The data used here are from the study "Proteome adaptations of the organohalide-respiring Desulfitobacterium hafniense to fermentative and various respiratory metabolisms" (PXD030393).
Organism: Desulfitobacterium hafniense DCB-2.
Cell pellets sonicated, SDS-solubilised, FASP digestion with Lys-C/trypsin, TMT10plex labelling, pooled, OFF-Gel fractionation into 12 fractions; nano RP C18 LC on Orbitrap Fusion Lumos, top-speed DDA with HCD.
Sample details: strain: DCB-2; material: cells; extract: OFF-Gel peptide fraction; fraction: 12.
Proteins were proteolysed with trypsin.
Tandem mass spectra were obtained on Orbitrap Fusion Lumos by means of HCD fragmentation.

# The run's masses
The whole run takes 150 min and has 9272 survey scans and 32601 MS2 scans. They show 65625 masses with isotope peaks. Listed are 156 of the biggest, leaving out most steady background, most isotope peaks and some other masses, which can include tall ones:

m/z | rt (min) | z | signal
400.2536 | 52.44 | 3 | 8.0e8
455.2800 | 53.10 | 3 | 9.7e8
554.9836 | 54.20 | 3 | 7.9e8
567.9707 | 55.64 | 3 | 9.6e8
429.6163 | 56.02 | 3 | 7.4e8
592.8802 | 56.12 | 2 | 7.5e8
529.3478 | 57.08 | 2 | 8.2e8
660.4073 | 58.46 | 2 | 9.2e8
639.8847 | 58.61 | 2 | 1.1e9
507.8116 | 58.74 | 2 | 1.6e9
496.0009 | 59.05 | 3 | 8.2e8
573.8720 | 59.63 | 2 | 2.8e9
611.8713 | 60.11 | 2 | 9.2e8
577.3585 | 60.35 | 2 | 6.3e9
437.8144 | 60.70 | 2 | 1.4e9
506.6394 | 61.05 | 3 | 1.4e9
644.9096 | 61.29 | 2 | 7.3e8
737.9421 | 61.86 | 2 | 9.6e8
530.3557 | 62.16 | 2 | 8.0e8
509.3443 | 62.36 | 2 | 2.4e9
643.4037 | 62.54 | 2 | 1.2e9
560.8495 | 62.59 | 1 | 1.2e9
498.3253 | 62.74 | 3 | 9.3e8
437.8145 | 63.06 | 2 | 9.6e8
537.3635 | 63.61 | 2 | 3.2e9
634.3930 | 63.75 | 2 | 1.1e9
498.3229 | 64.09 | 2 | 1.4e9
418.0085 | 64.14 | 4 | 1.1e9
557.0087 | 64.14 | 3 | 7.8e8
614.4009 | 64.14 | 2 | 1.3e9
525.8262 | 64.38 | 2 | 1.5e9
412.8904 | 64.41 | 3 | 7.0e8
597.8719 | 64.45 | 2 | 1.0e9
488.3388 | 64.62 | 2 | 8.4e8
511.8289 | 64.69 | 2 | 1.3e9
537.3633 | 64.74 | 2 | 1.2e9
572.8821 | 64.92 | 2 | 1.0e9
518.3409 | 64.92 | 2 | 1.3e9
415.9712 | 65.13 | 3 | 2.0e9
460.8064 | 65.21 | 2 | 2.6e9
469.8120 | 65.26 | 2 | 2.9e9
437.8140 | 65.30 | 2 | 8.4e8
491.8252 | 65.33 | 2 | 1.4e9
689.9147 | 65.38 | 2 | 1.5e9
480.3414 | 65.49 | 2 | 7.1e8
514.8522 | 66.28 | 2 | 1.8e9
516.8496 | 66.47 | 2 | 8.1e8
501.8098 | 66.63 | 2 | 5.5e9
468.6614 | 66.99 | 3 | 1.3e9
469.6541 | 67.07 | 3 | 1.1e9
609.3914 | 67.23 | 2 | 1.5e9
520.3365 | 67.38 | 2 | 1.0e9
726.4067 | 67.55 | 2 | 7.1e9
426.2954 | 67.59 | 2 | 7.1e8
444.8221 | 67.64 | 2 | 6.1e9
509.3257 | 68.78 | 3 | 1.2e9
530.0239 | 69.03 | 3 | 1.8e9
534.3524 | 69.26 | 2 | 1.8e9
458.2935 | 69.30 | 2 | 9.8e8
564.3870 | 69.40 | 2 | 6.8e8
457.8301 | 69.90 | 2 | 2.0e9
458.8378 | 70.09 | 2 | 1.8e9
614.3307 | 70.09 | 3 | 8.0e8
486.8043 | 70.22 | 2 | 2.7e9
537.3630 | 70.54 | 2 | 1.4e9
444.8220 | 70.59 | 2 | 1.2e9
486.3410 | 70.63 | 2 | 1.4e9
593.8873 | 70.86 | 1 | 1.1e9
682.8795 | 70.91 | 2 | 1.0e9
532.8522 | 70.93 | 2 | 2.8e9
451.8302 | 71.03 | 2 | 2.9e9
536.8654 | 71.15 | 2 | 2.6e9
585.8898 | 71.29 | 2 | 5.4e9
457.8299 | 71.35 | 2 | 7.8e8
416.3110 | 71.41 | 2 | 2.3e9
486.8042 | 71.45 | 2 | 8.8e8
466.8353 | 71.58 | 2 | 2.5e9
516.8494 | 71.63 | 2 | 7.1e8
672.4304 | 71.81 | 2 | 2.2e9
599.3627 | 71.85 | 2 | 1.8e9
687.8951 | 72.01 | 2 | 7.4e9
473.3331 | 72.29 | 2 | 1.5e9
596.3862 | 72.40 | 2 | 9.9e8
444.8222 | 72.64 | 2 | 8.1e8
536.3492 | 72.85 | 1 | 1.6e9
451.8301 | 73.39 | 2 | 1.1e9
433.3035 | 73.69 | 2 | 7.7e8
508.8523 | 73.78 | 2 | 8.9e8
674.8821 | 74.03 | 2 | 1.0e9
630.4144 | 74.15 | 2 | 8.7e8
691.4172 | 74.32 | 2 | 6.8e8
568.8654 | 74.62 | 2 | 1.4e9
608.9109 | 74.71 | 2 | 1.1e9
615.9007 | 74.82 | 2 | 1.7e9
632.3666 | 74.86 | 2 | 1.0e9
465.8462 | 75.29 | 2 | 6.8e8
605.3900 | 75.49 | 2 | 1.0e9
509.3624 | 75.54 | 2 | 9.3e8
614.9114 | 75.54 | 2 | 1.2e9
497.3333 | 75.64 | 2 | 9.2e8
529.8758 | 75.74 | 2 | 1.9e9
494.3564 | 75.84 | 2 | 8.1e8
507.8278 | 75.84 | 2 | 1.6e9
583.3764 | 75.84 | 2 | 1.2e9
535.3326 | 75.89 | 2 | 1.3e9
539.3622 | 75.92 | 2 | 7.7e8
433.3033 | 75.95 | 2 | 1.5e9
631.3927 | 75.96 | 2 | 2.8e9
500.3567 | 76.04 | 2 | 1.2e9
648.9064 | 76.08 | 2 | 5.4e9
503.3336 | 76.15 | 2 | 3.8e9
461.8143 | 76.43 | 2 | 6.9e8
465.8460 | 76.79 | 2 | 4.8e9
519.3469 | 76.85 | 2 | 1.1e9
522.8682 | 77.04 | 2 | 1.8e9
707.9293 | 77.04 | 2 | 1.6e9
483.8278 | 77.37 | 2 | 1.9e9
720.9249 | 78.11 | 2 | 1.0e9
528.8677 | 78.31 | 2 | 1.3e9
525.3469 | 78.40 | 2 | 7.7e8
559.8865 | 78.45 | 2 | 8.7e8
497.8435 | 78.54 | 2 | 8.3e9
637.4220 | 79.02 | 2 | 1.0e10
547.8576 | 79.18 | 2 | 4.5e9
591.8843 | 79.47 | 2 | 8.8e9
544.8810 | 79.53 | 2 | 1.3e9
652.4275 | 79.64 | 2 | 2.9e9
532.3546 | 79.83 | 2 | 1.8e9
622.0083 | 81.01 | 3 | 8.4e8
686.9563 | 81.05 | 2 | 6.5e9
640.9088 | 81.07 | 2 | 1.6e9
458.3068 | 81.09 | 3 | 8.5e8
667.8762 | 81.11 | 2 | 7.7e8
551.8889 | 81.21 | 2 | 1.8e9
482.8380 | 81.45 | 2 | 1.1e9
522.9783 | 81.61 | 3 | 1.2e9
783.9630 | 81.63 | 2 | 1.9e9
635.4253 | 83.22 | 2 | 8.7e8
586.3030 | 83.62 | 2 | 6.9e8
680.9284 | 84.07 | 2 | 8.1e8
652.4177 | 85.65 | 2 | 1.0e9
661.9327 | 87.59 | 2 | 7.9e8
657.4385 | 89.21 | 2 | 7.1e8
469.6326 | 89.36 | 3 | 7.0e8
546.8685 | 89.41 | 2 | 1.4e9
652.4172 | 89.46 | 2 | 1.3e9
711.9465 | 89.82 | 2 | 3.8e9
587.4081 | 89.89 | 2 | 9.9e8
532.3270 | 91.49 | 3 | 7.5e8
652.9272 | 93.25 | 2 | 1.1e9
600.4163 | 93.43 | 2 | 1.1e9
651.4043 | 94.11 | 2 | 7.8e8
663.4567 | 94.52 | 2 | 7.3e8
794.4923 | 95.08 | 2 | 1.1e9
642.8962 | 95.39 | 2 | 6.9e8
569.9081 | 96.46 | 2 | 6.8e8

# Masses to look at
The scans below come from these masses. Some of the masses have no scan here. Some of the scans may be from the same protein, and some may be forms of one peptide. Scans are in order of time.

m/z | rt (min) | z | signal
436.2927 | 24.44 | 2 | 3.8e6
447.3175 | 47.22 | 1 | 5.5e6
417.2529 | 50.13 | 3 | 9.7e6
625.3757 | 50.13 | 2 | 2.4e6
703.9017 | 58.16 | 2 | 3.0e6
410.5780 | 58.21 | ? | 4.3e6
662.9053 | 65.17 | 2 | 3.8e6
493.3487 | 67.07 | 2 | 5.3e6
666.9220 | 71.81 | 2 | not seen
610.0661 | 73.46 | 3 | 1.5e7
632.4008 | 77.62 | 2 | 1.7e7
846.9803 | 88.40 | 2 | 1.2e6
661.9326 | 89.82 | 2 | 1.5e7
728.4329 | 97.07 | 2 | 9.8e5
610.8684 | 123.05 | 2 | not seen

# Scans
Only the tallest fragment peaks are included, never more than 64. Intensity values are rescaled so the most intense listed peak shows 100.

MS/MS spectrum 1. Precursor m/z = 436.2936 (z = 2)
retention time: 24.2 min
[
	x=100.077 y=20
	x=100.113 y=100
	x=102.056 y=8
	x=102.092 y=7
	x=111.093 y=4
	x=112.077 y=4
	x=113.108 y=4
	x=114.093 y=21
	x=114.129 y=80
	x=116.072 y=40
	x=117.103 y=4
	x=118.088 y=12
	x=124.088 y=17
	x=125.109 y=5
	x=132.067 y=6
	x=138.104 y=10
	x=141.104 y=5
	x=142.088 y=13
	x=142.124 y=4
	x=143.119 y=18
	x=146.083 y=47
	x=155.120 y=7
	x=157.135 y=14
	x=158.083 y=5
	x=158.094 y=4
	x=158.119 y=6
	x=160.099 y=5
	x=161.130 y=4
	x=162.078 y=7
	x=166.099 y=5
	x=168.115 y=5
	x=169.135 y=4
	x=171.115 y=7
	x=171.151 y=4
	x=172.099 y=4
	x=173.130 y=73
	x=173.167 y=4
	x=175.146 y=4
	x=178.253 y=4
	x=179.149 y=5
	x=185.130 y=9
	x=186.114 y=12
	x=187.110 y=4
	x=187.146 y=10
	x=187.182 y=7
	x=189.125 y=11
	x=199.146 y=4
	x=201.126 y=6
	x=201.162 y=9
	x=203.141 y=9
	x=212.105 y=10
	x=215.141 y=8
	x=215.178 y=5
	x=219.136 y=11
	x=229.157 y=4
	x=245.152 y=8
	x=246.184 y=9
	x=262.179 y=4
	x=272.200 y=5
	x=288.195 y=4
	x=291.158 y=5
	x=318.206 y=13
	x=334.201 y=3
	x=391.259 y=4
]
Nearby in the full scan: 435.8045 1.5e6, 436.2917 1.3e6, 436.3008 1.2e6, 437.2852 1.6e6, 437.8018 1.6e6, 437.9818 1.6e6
Suggested sequence: not identified

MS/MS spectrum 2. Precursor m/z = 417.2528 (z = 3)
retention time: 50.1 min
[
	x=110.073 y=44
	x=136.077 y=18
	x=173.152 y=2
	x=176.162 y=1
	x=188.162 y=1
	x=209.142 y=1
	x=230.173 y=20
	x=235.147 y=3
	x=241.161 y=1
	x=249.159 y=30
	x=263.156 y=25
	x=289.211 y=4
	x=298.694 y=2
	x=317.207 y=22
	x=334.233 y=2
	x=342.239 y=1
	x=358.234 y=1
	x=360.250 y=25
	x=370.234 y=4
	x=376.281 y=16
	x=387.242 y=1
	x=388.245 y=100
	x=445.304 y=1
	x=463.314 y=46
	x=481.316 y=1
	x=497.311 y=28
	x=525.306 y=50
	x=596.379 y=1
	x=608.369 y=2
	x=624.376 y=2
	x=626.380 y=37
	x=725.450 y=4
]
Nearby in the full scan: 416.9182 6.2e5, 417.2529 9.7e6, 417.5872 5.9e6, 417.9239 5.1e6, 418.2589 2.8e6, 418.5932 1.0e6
Suggested sequence: [TMT6plex]-SAHVYSK[TMT6plex]
Assignment confidence: firm
Other possibilities: -
Peak labels:
110.073 → imm H
136.077 → imm Y
230.173 → whole tag
263.156 → b3++
289.211 → a1
317.207 → b1
360.250 → a2
370.234 → b2-H2O
376.281 → y1
388.245 → b2
445.304 → y2-H2O
463.314 → y2
497.311 → a3
525.306 → b3
596.379 → a4
608.369 → y3-H2O
624.376 → b4
626.380 → y3
725.450 → y4

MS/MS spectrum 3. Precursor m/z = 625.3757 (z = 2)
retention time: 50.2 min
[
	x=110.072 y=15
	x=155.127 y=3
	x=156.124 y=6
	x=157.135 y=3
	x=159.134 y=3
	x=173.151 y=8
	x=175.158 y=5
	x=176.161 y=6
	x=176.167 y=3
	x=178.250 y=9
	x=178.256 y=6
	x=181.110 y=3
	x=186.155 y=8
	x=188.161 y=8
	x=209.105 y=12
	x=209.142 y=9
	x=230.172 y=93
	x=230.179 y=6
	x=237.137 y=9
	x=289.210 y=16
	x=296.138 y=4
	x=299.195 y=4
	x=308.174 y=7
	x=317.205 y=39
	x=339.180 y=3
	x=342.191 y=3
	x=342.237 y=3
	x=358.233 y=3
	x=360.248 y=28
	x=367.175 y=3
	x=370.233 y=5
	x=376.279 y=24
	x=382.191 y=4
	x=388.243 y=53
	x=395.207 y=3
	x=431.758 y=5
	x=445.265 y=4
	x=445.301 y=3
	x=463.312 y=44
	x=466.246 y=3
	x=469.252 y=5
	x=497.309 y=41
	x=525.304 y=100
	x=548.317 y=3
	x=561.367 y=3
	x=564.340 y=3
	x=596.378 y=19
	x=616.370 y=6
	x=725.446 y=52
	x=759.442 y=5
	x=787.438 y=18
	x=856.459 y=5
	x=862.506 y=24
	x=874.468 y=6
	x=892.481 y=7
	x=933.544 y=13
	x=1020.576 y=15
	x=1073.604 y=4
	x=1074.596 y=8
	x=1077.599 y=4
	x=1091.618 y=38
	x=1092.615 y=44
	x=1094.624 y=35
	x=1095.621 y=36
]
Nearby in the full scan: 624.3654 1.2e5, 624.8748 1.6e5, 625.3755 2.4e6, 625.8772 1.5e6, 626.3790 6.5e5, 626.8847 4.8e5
Same neutral mass as scan 2, in a different charge state and at about the same time. The peaks in common include that scan's b1, b2, b3, y1, y2 and y4.
Suggested sequence: [TMT6plex]-SAHVYSK[TMT6plex]
Assignment confidence: good
Other possibilities: -
Peak labels:
110.072 → imm H
181.110 → internal-AH-CO
209.105 → internal-AH
209.142 → internal-HV-CO
230.172 → whole tag
237.137 → internal-HV
289.210 → a1
308.174 → internal-AHV
317.205 → b1
360.248 → a2
370.233 → b2-H2O
376.279 → y1
388.243 → b2
431.758 → y5++
445.301 → y2-H2O
463.312 → y2
497.309 → a3
525.304 → b3
616.370 → prec-H2O++
725.446 → y4
759.442 → a5
787.438 → b5
856.459 → b6-H2O
862.506 → y5
874.468 → b6
933.544 → y6

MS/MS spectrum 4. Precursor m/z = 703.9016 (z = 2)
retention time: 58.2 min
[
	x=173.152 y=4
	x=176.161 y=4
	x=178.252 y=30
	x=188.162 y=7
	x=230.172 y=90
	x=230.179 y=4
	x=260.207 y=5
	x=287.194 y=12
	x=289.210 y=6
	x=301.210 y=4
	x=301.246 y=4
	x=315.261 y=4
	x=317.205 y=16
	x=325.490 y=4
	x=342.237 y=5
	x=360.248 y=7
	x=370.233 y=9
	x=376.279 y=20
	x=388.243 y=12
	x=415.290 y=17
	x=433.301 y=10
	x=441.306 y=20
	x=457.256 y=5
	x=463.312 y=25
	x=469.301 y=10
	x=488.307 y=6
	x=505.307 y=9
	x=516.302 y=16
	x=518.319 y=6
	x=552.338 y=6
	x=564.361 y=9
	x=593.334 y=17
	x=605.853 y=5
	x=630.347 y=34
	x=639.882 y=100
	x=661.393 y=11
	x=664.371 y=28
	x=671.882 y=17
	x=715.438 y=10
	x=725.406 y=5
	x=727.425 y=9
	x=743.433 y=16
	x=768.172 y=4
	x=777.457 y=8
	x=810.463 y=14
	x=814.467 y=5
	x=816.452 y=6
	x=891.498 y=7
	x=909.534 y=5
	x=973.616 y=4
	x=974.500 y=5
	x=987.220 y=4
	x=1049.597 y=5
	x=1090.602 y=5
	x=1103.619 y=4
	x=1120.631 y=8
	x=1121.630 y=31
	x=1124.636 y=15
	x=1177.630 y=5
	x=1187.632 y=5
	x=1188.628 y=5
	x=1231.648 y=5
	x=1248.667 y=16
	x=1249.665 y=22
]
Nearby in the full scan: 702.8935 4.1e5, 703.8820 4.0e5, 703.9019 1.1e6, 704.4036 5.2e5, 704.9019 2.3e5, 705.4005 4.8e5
Suggested sequence: [TMT6plex]-SAQNIAC[Carbamidomethyl]GK[TMT6plex]
Assignment confidence: firm
Other possibilities: -
Peak labels:
230.172 → whole tag
289.210 → a1
317.205 → b1
360.248 → a2
370.233 → b2-H2O
376.279 → y1
388.243 → b2
415.290 → y2-H2O
433.301 → y2
488.307 → a3
516.302 → b3
593.334 → y3
630.347 → b4
664.371 → y4
715.438 → a5
743.433 → b5
777.457 → y5
814.467 → b6
891.498 → y6
974.500 → b7
1090.602 → y8

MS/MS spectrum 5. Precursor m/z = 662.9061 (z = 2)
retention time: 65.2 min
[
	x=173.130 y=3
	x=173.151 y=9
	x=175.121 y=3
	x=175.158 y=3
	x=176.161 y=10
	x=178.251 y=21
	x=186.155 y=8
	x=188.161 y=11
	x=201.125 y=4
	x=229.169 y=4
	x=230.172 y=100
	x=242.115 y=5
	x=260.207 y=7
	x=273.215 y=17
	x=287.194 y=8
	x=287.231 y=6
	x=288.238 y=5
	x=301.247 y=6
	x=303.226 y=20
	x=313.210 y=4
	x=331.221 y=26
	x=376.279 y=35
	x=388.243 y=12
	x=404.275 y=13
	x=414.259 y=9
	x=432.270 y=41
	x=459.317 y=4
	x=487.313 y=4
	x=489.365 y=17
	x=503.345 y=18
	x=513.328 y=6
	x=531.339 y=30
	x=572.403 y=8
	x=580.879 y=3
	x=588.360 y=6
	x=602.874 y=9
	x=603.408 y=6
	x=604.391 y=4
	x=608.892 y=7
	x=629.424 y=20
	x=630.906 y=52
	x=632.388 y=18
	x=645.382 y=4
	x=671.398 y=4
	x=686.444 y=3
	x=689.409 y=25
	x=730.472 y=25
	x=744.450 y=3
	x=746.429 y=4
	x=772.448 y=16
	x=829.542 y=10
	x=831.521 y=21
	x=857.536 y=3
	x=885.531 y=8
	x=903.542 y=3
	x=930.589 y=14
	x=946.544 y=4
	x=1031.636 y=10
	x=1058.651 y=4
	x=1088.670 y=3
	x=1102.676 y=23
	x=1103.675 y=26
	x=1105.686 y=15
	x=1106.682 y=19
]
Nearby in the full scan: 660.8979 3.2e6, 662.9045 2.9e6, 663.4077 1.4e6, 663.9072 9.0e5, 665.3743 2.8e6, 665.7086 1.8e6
Suggested sequence: [TMT6plex]-TTVTGM[Oxidation]IK[TMT6plex]
Assignment confidence: good
Other possibilities: -
Peak labels:
230.172 → whole tag
303.226 → a1
331.221 → b1
376.279 → y1
404.275 → a2
414.259 → b2-H2O
432.270 → b2
489.365 → y2
503.345 → a3
513.328 → b3-H2O
531.339 → b3
572.403 → y3-CH4SO
604.391 → a4
629.424 → y4-CH4SO
630.906 → prec-CH4SO++
632.388 → b4
671.398 → b5-H2O
689.409 → b5
730.472 → y5-CH4SO
772.448 → b6-CH4SO
829.542 → y6-CH4SO
885.531 → b7-CH4SO
930.589 → y7-CH4SO

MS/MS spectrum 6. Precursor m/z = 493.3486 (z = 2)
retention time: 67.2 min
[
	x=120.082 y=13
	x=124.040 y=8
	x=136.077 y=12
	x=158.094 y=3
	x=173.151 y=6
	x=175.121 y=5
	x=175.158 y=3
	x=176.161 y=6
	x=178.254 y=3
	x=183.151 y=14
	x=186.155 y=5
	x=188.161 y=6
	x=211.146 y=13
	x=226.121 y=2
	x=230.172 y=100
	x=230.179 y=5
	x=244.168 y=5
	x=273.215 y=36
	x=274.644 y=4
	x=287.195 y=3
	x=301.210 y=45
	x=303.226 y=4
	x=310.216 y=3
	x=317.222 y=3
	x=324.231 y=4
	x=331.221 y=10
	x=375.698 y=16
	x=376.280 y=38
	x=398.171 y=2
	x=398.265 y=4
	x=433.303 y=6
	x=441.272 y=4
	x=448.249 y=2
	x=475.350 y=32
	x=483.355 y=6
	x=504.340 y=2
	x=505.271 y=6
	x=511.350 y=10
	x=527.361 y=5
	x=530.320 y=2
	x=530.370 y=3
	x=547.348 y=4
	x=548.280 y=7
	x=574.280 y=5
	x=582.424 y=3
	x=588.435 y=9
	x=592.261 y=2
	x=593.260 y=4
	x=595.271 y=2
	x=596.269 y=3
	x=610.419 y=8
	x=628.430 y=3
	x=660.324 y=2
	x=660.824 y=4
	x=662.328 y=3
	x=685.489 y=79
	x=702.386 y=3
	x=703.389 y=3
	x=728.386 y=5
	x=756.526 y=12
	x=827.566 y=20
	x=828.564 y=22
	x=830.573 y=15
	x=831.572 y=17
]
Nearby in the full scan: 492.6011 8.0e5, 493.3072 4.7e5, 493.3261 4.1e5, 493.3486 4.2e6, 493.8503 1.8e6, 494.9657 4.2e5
Suggested sequence: no reliable match

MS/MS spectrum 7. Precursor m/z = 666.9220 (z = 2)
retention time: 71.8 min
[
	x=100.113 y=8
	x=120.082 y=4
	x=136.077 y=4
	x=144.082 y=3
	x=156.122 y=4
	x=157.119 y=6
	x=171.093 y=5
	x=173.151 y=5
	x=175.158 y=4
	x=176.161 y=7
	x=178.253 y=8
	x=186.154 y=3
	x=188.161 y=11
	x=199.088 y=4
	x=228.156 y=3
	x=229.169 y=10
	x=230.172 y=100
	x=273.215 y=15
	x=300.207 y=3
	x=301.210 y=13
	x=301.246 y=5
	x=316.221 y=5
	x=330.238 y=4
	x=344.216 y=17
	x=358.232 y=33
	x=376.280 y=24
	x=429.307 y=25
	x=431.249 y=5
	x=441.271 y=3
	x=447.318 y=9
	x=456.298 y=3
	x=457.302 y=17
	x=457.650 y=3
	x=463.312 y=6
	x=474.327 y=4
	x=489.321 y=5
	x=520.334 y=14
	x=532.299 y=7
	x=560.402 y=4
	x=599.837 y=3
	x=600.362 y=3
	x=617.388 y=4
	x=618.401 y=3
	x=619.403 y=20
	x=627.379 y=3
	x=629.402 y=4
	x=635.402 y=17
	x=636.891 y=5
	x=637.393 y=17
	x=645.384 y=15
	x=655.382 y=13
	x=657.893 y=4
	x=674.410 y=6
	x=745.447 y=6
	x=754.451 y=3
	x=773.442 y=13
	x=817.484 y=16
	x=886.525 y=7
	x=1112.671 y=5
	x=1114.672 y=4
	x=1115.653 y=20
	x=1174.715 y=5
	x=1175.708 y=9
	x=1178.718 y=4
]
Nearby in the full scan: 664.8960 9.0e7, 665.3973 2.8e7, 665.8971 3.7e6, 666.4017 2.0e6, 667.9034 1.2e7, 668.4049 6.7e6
Suggested sequence: [TMT6plex]-NSTLQLAK[TMT6plex]
Assignment confidence: good
Other possibilities: -
Peak labels:
230.172 → whole tag
316.221 → a1
344.216 → b1
376.280 → y1
429.307 → y2-H2O
431.249 → b2
447.318 → y2
532.299 → b3
560.402 → y3
617.388 → a4
645.384 → b4
745.447 → a5
773.442 → b5
886.525 → b6

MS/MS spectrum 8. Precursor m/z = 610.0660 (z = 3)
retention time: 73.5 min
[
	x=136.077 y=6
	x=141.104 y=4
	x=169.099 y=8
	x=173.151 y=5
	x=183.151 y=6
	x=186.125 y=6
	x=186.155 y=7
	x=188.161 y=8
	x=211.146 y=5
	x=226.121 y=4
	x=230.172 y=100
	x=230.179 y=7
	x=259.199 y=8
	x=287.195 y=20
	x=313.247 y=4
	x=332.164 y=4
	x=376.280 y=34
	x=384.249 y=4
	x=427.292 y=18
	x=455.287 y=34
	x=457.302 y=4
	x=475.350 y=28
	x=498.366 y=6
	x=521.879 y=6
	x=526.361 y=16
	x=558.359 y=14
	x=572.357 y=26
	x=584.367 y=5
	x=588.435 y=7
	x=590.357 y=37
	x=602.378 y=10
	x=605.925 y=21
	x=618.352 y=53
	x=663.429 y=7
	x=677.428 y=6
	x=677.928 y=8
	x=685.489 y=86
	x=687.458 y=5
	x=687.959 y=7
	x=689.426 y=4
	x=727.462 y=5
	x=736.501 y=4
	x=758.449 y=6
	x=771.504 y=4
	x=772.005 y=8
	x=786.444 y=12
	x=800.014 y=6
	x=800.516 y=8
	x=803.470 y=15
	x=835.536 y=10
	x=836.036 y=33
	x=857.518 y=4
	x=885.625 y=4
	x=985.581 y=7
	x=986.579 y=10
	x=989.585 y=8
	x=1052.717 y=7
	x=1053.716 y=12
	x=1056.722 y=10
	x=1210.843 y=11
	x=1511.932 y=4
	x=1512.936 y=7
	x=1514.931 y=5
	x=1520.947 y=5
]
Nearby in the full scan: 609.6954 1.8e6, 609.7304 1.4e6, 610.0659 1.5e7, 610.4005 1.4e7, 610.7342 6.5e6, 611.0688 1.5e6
Suggested sequence: [TMT6plex]-GPAYPAK[TMT6plex]PIVK[TMT6plex]
Assignment confidence: firm
Other possibilities: -
Peak labels:
136.077 → imm Y
141.104 → internal-PA-CO
169.099 → internal-PA
183.151 → internal-PI-CO
211.146 → internal-PI
230.172 → whole tag
259.199 → a1
287.195 → b1
332.164 → internal-PAY
376.280 → y1
384.249 → b2
427.292 → a3
455.287 → b3
475.350 → y2
521.879 → y5++
526.361 → internal-PAK[TMT6plex]
572.357 → b7++
588.435 → y3
590.357 → a4
605.925 → y7++
618.352 → b4
677.428 → b9++
677.928 → b9++ iso1
685.489 → y4
687.458 → y8++
687.959 → y8++ iso1
689.426 → internal-YPAK[TMT6plex]
736.501 → internal-PAK[TMT6plex]PI
758.449 → a6
771.504 → y10++
786.444 → b6
857.518 → internal-PAYPAK[TMT6plex]
1210.843 → y7

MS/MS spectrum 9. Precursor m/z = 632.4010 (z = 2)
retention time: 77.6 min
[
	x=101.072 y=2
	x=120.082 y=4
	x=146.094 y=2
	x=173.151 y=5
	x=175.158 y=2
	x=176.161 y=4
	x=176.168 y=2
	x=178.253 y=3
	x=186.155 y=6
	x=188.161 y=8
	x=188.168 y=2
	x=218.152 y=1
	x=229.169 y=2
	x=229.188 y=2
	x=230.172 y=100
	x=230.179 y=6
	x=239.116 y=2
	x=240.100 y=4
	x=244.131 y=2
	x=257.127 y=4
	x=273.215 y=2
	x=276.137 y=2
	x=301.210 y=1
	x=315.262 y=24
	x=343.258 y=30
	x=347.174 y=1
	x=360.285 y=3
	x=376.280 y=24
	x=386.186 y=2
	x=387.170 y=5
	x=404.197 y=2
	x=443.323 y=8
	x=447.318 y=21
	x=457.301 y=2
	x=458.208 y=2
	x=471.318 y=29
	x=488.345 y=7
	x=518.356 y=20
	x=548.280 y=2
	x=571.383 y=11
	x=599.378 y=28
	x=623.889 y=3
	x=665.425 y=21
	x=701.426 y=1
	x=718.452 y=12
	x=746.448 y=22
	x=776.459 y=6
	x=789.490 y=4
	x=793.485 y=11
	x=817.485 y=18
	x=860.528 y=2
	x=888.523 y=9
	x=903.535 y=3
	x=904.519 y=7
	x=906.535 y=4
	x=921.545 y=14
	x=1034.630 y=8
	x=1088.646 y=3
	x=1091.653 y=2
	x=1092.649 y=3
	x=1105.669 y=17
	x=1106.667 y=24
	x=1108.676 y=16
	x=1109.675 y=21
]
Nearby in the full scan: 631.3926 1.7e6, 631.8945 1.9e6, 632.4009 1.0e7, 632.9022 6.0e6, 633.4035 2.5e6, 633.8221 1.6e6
Suggested sequence: [TMT6plex]-LQQFAAK[TMT6plex]
Assignment confidence: firm
Other possibilities: -
Peak labels:
101.072 → imm Q
120.082 → imm F
230.172 → whole tag
257.127 → internal-QQ
276.137 → internal-QF
315.262 → a1
343.258 → b1
347.174 → internal-QFA
376.280 → y1
404.197 → internal-QQF
443.323 → a2
447.318 → y2
471.318 → b2
518.356 → y3
571.383 → a3
599.378 → b3
623.889 → prec-NH3++
665.425 → y4
718.452 → a4
746.448 → b4
776.459 → y5-NH3
789.490 → a5
793.485 → y5
817.485 → b5
860.528 → a6
888.523 → b6
904.519 → y6-NH3
921.545 → y6

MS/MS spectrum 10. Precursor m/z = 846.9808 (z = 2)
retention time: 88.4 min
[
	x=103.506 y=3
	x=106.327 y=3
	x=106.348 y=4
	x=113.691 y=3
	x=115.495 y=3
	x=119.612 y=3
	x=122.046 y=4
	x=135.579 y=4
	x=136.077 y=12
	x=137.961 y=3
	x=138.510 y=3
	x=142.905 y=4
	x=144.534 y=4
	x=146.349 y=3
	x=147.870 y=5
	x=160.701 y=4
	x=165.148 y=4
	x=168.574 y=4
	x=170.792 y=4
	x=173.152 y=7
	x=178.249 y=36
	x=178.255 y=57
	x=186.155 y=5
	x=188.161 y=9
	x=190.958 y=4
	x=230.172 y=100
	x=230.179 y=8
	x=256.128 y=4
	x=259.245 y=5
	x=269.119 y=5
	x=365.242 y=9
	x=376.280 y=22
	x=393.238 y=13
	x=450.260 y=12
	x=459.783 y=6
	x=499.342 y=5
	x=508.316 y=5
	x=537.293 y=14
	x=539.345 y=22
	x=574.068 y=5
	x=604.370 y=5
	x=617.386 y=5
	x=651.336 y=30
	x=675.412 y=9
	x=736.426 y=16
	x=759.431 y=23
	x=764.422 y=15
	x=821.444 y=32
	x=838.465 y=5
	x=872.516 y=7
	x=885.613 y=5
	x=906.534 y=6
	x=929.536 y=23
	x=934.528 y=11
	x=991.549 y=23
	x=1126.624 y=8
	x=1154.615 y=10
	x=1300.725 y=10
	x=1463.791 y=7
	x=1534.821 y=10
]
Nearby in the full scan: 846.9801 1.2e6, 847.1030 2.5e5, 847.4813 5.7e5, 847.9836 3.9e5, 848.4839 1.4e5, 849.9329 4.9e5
Suggested sequence: [TMT6plex]-YGSNLGLGYYK[TMT6plex]
Assignment confidence: firm
Other possibilities: -
Peak labels:
136.077 → imm Y
230.172 → whole tag
365.242 → a1
376.280 → y1
393.238 → b1
450.260 → b2
537.293 → b3
539.345 → y2
651.336 → b4
736.426 → a5
759.431 → y4
764.422 → b5
821.444 → b6
838.465 → prec-NH3++
872.516 → y5
906.534 → a7
929.536 → y6
934.528 → b7
991.549 → b8
1126.624 → a9
1154.615 → b9
1300.725 → y10

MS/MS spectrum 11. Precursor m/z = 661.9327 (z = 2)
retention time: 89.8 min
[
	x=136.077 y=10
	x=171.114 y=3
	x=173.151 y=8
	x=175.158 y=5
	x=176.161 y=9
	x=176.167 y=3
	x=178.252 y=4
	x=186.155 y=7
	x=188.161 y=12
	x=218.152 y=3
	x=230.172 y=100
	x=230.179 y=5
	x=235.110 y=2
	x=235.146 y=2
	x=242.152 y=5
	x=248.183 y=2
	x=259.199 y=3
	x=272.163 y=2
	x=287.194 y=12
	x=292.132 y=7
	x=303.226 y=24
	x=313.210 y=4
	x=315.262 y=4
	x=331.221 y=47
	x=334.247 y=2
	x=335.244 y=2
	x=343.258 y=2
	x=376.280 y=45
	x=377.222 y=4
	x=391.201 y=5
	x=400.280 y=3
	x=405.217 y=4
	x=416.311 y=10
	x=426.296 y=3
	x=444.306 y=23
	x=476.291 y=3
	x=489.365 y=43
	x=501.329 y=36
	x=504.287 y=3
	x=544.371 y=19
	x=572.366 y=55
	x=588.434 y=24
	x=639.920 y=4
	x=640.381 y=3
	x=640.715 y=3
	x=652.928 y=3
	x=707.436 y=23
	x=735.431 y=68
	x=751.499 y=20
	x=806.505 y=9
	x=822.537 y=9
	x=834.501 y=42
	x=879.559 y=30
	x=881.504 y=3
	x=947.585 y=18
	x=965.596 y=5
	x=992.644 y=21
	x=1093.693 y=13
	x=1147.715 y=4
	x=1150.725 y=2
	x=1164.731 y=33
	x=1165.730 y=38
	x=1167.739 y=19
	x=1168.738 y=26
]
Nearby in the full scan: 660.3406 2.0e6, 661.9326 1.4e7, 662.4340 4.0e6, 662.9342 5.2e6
Suggested sequence: [TMT6plex]-TLGAYVLK[TMT6plex]
Assignment confidence: firm
Other possibilities: -
Peak labels:
136.077 → imm Y
171.114 → internal-LG
230.172 → whole tag
235.110 → internal-AY
242.152 → internal-LGA
292.132 → internal-GAY
303.226 → a1
331.221 → b1
376.280 → y1
391.201 → internal-GAYV
405.217 → internal-LGAY
416.311 → a2
426.296 → b2-H2O
444.306 → b2
489.365 → y2
501.329 → b3
544.371 → a4
572.366 → b4
588.434 → y3
652.928 → prec-H2O++
707.436 → a5
735.431 → b5
751.499 → y4
806.505 → a6
822.537 → y5
834.501 → b6
879.559 → y6
947.585 → b7
992.644 → y7

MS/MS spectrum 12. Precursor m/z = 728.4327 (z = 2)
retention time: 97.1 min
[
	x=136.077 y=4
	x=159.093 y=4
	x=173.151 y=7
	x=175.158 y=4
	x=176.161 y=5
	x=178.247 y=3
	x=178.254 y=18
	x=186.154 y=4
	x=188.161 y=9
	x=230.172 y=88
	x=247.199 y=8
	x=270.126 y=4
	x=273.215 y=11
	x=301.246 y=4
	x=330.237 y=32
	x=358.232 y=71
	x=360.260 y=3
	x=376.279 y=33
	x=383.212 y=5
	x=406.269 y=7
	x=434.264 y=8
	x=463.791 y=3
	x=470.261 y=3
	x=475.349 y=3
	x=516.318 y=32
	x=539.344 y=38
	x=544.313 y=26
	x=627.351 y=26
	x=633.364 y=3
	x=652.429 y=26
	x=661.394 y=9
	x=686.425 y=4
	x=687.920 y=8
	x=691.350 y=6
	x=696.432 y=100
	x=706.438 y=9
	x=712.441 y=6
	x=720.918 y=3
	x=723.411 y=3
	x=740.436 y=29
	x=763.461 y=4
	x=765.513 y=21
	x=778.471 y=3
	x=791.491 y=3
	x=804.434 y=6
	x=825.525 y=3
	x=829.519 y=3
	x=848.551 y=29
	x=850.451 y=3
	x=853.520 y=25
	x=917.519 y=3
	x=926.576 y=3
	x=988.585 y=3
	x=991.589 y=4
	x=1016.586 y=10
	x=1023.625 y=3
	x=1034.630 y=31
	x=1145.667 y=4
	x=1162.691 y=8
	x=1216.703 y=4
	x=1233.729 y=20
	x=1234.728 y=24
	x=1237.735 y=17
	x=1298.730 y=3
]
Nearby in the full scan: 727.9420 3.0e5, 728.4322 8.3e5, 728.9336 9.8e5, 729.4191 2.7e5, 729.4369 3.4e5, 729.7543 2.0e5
Suggested sequence: [TMT6plex]-QWM[Oxidation]LLYK[TMT6plex]
Assignment confidence: firm
Other possibilities: -
Peak labels:
136.077 → imm Y
159.093 → imm W
230.172 → whole tag
330.237 → a1
358.232 → b1
376.279 → y1
516.318 → a2
539.344 → y2
544.313 → b2
627.351 → b3-CH4SO
652.429 → y3
691.350 → b3
696.432 → prec-CH4SO++
740.436 → b4-CH4SO
765.513 → y4
804.434 → b4
848.551 → y5-CH4SO
853.520 → b5-CH4SO
917.519 → b5
1016.586 → b6-CH4SO
1034.630 → y6-CH4SO

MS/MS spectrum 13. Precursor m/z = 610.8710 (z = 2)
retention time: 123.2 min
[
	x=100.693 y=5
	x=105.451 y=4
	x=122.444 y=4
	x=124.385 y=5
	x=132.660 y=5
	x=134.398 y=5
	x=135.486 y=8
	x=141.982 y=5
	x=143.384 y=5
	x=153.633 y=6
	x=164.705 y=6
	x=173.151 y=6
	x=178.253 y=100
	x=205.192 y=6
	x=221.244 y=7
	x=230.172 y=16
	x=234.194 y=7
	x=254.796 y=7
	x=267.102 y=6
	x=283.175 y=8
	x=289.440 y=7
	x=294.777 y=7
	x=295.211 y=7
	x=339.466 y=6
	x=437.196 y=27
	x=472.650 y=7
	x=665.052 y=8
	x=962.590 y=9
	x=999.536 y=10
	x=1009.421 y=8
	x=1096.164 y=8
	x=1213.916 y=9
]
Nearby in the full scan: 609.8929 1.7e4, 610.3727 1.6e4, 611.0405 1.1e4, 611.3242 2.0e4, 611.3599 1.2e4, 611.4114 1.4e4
Suggested sequence: no reliable match

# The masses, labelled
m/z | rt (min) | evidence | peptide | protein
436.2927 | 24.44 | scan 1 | unlabelled | -
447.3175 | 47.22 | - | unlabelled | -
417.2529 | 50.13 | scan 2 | [TMT6plex]-SAHVYSK[TMT6plex] | Radical SAM domain protein (B8G0H7)
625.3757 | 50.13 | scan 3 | [TMT6plex]-SAHVYSK[TMT6plex] | Radical SAM domain protein (B8G0H7)
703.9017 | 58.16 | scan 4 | [TMT6plex]-SAQNIAC[Carbamidomethyl]GK[TMT6plex] | histidine kinase (B8FSV5)
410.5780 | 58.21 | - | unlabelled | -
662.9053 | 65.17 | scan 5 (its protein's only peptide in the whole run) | [TMT6plex]-TTVTGM[Oxidation]IK[TMT6plex] | PAS modulated sigma54 specific transcriptional regulator, Fis family (B8FV24) (rests on one peptide)
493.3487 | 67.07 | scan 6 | unlabelled | -
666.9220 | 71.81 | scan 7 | [TMT6plex]-NSTLQLAK[TMT6plex] | histidine kinase (B8FSV5)
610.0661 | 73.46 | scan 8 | [TMT6plex]-GPAYPAK[TMT6plex]PIVK[TMT6plex] | Radical SAM domain protein (B8G0H7)
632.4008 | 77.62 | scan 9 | [TMT6plex]-LQQFAAK[TMT6plex] | Radical SAM domain protein (B8G0H7)
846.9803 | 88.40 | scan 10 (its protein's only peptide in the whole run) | [TMT6plex]-YGSNLGLGYYK[TMT6plex] | Molybdopterin oxidoreductase (B8FTE5) (rests on one peptide)
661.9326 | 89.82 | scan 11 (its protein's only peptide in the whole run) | [TMT6plex]-TLGAYVLK[TMT6plex] | Diguanylate cyclase (B8G2F8) (rests on one peptide)
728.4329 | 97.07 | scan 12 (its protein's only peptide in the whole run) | [TMT6plex]-QWM[Oxidation]LLYK[TMT6plex] | Transport permease protein (B8FVR7) (rests on one peptide)
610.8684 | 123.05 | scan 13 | unlabelled | -

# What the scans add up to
- Scans 2, 3, 8 and 9: 3 peptides of Radical SAM domain protein (Dhaf_4919, B8G0H7). These scans cover residues 101-111, 255-261 and 417-423 of its 476 residues.
- Scans 4 and 7: 2 peptides of histidine kinase (Dhaf_2285, B8FSV5). These scans cover residues 244-251 and 381-389 of its 510 residues.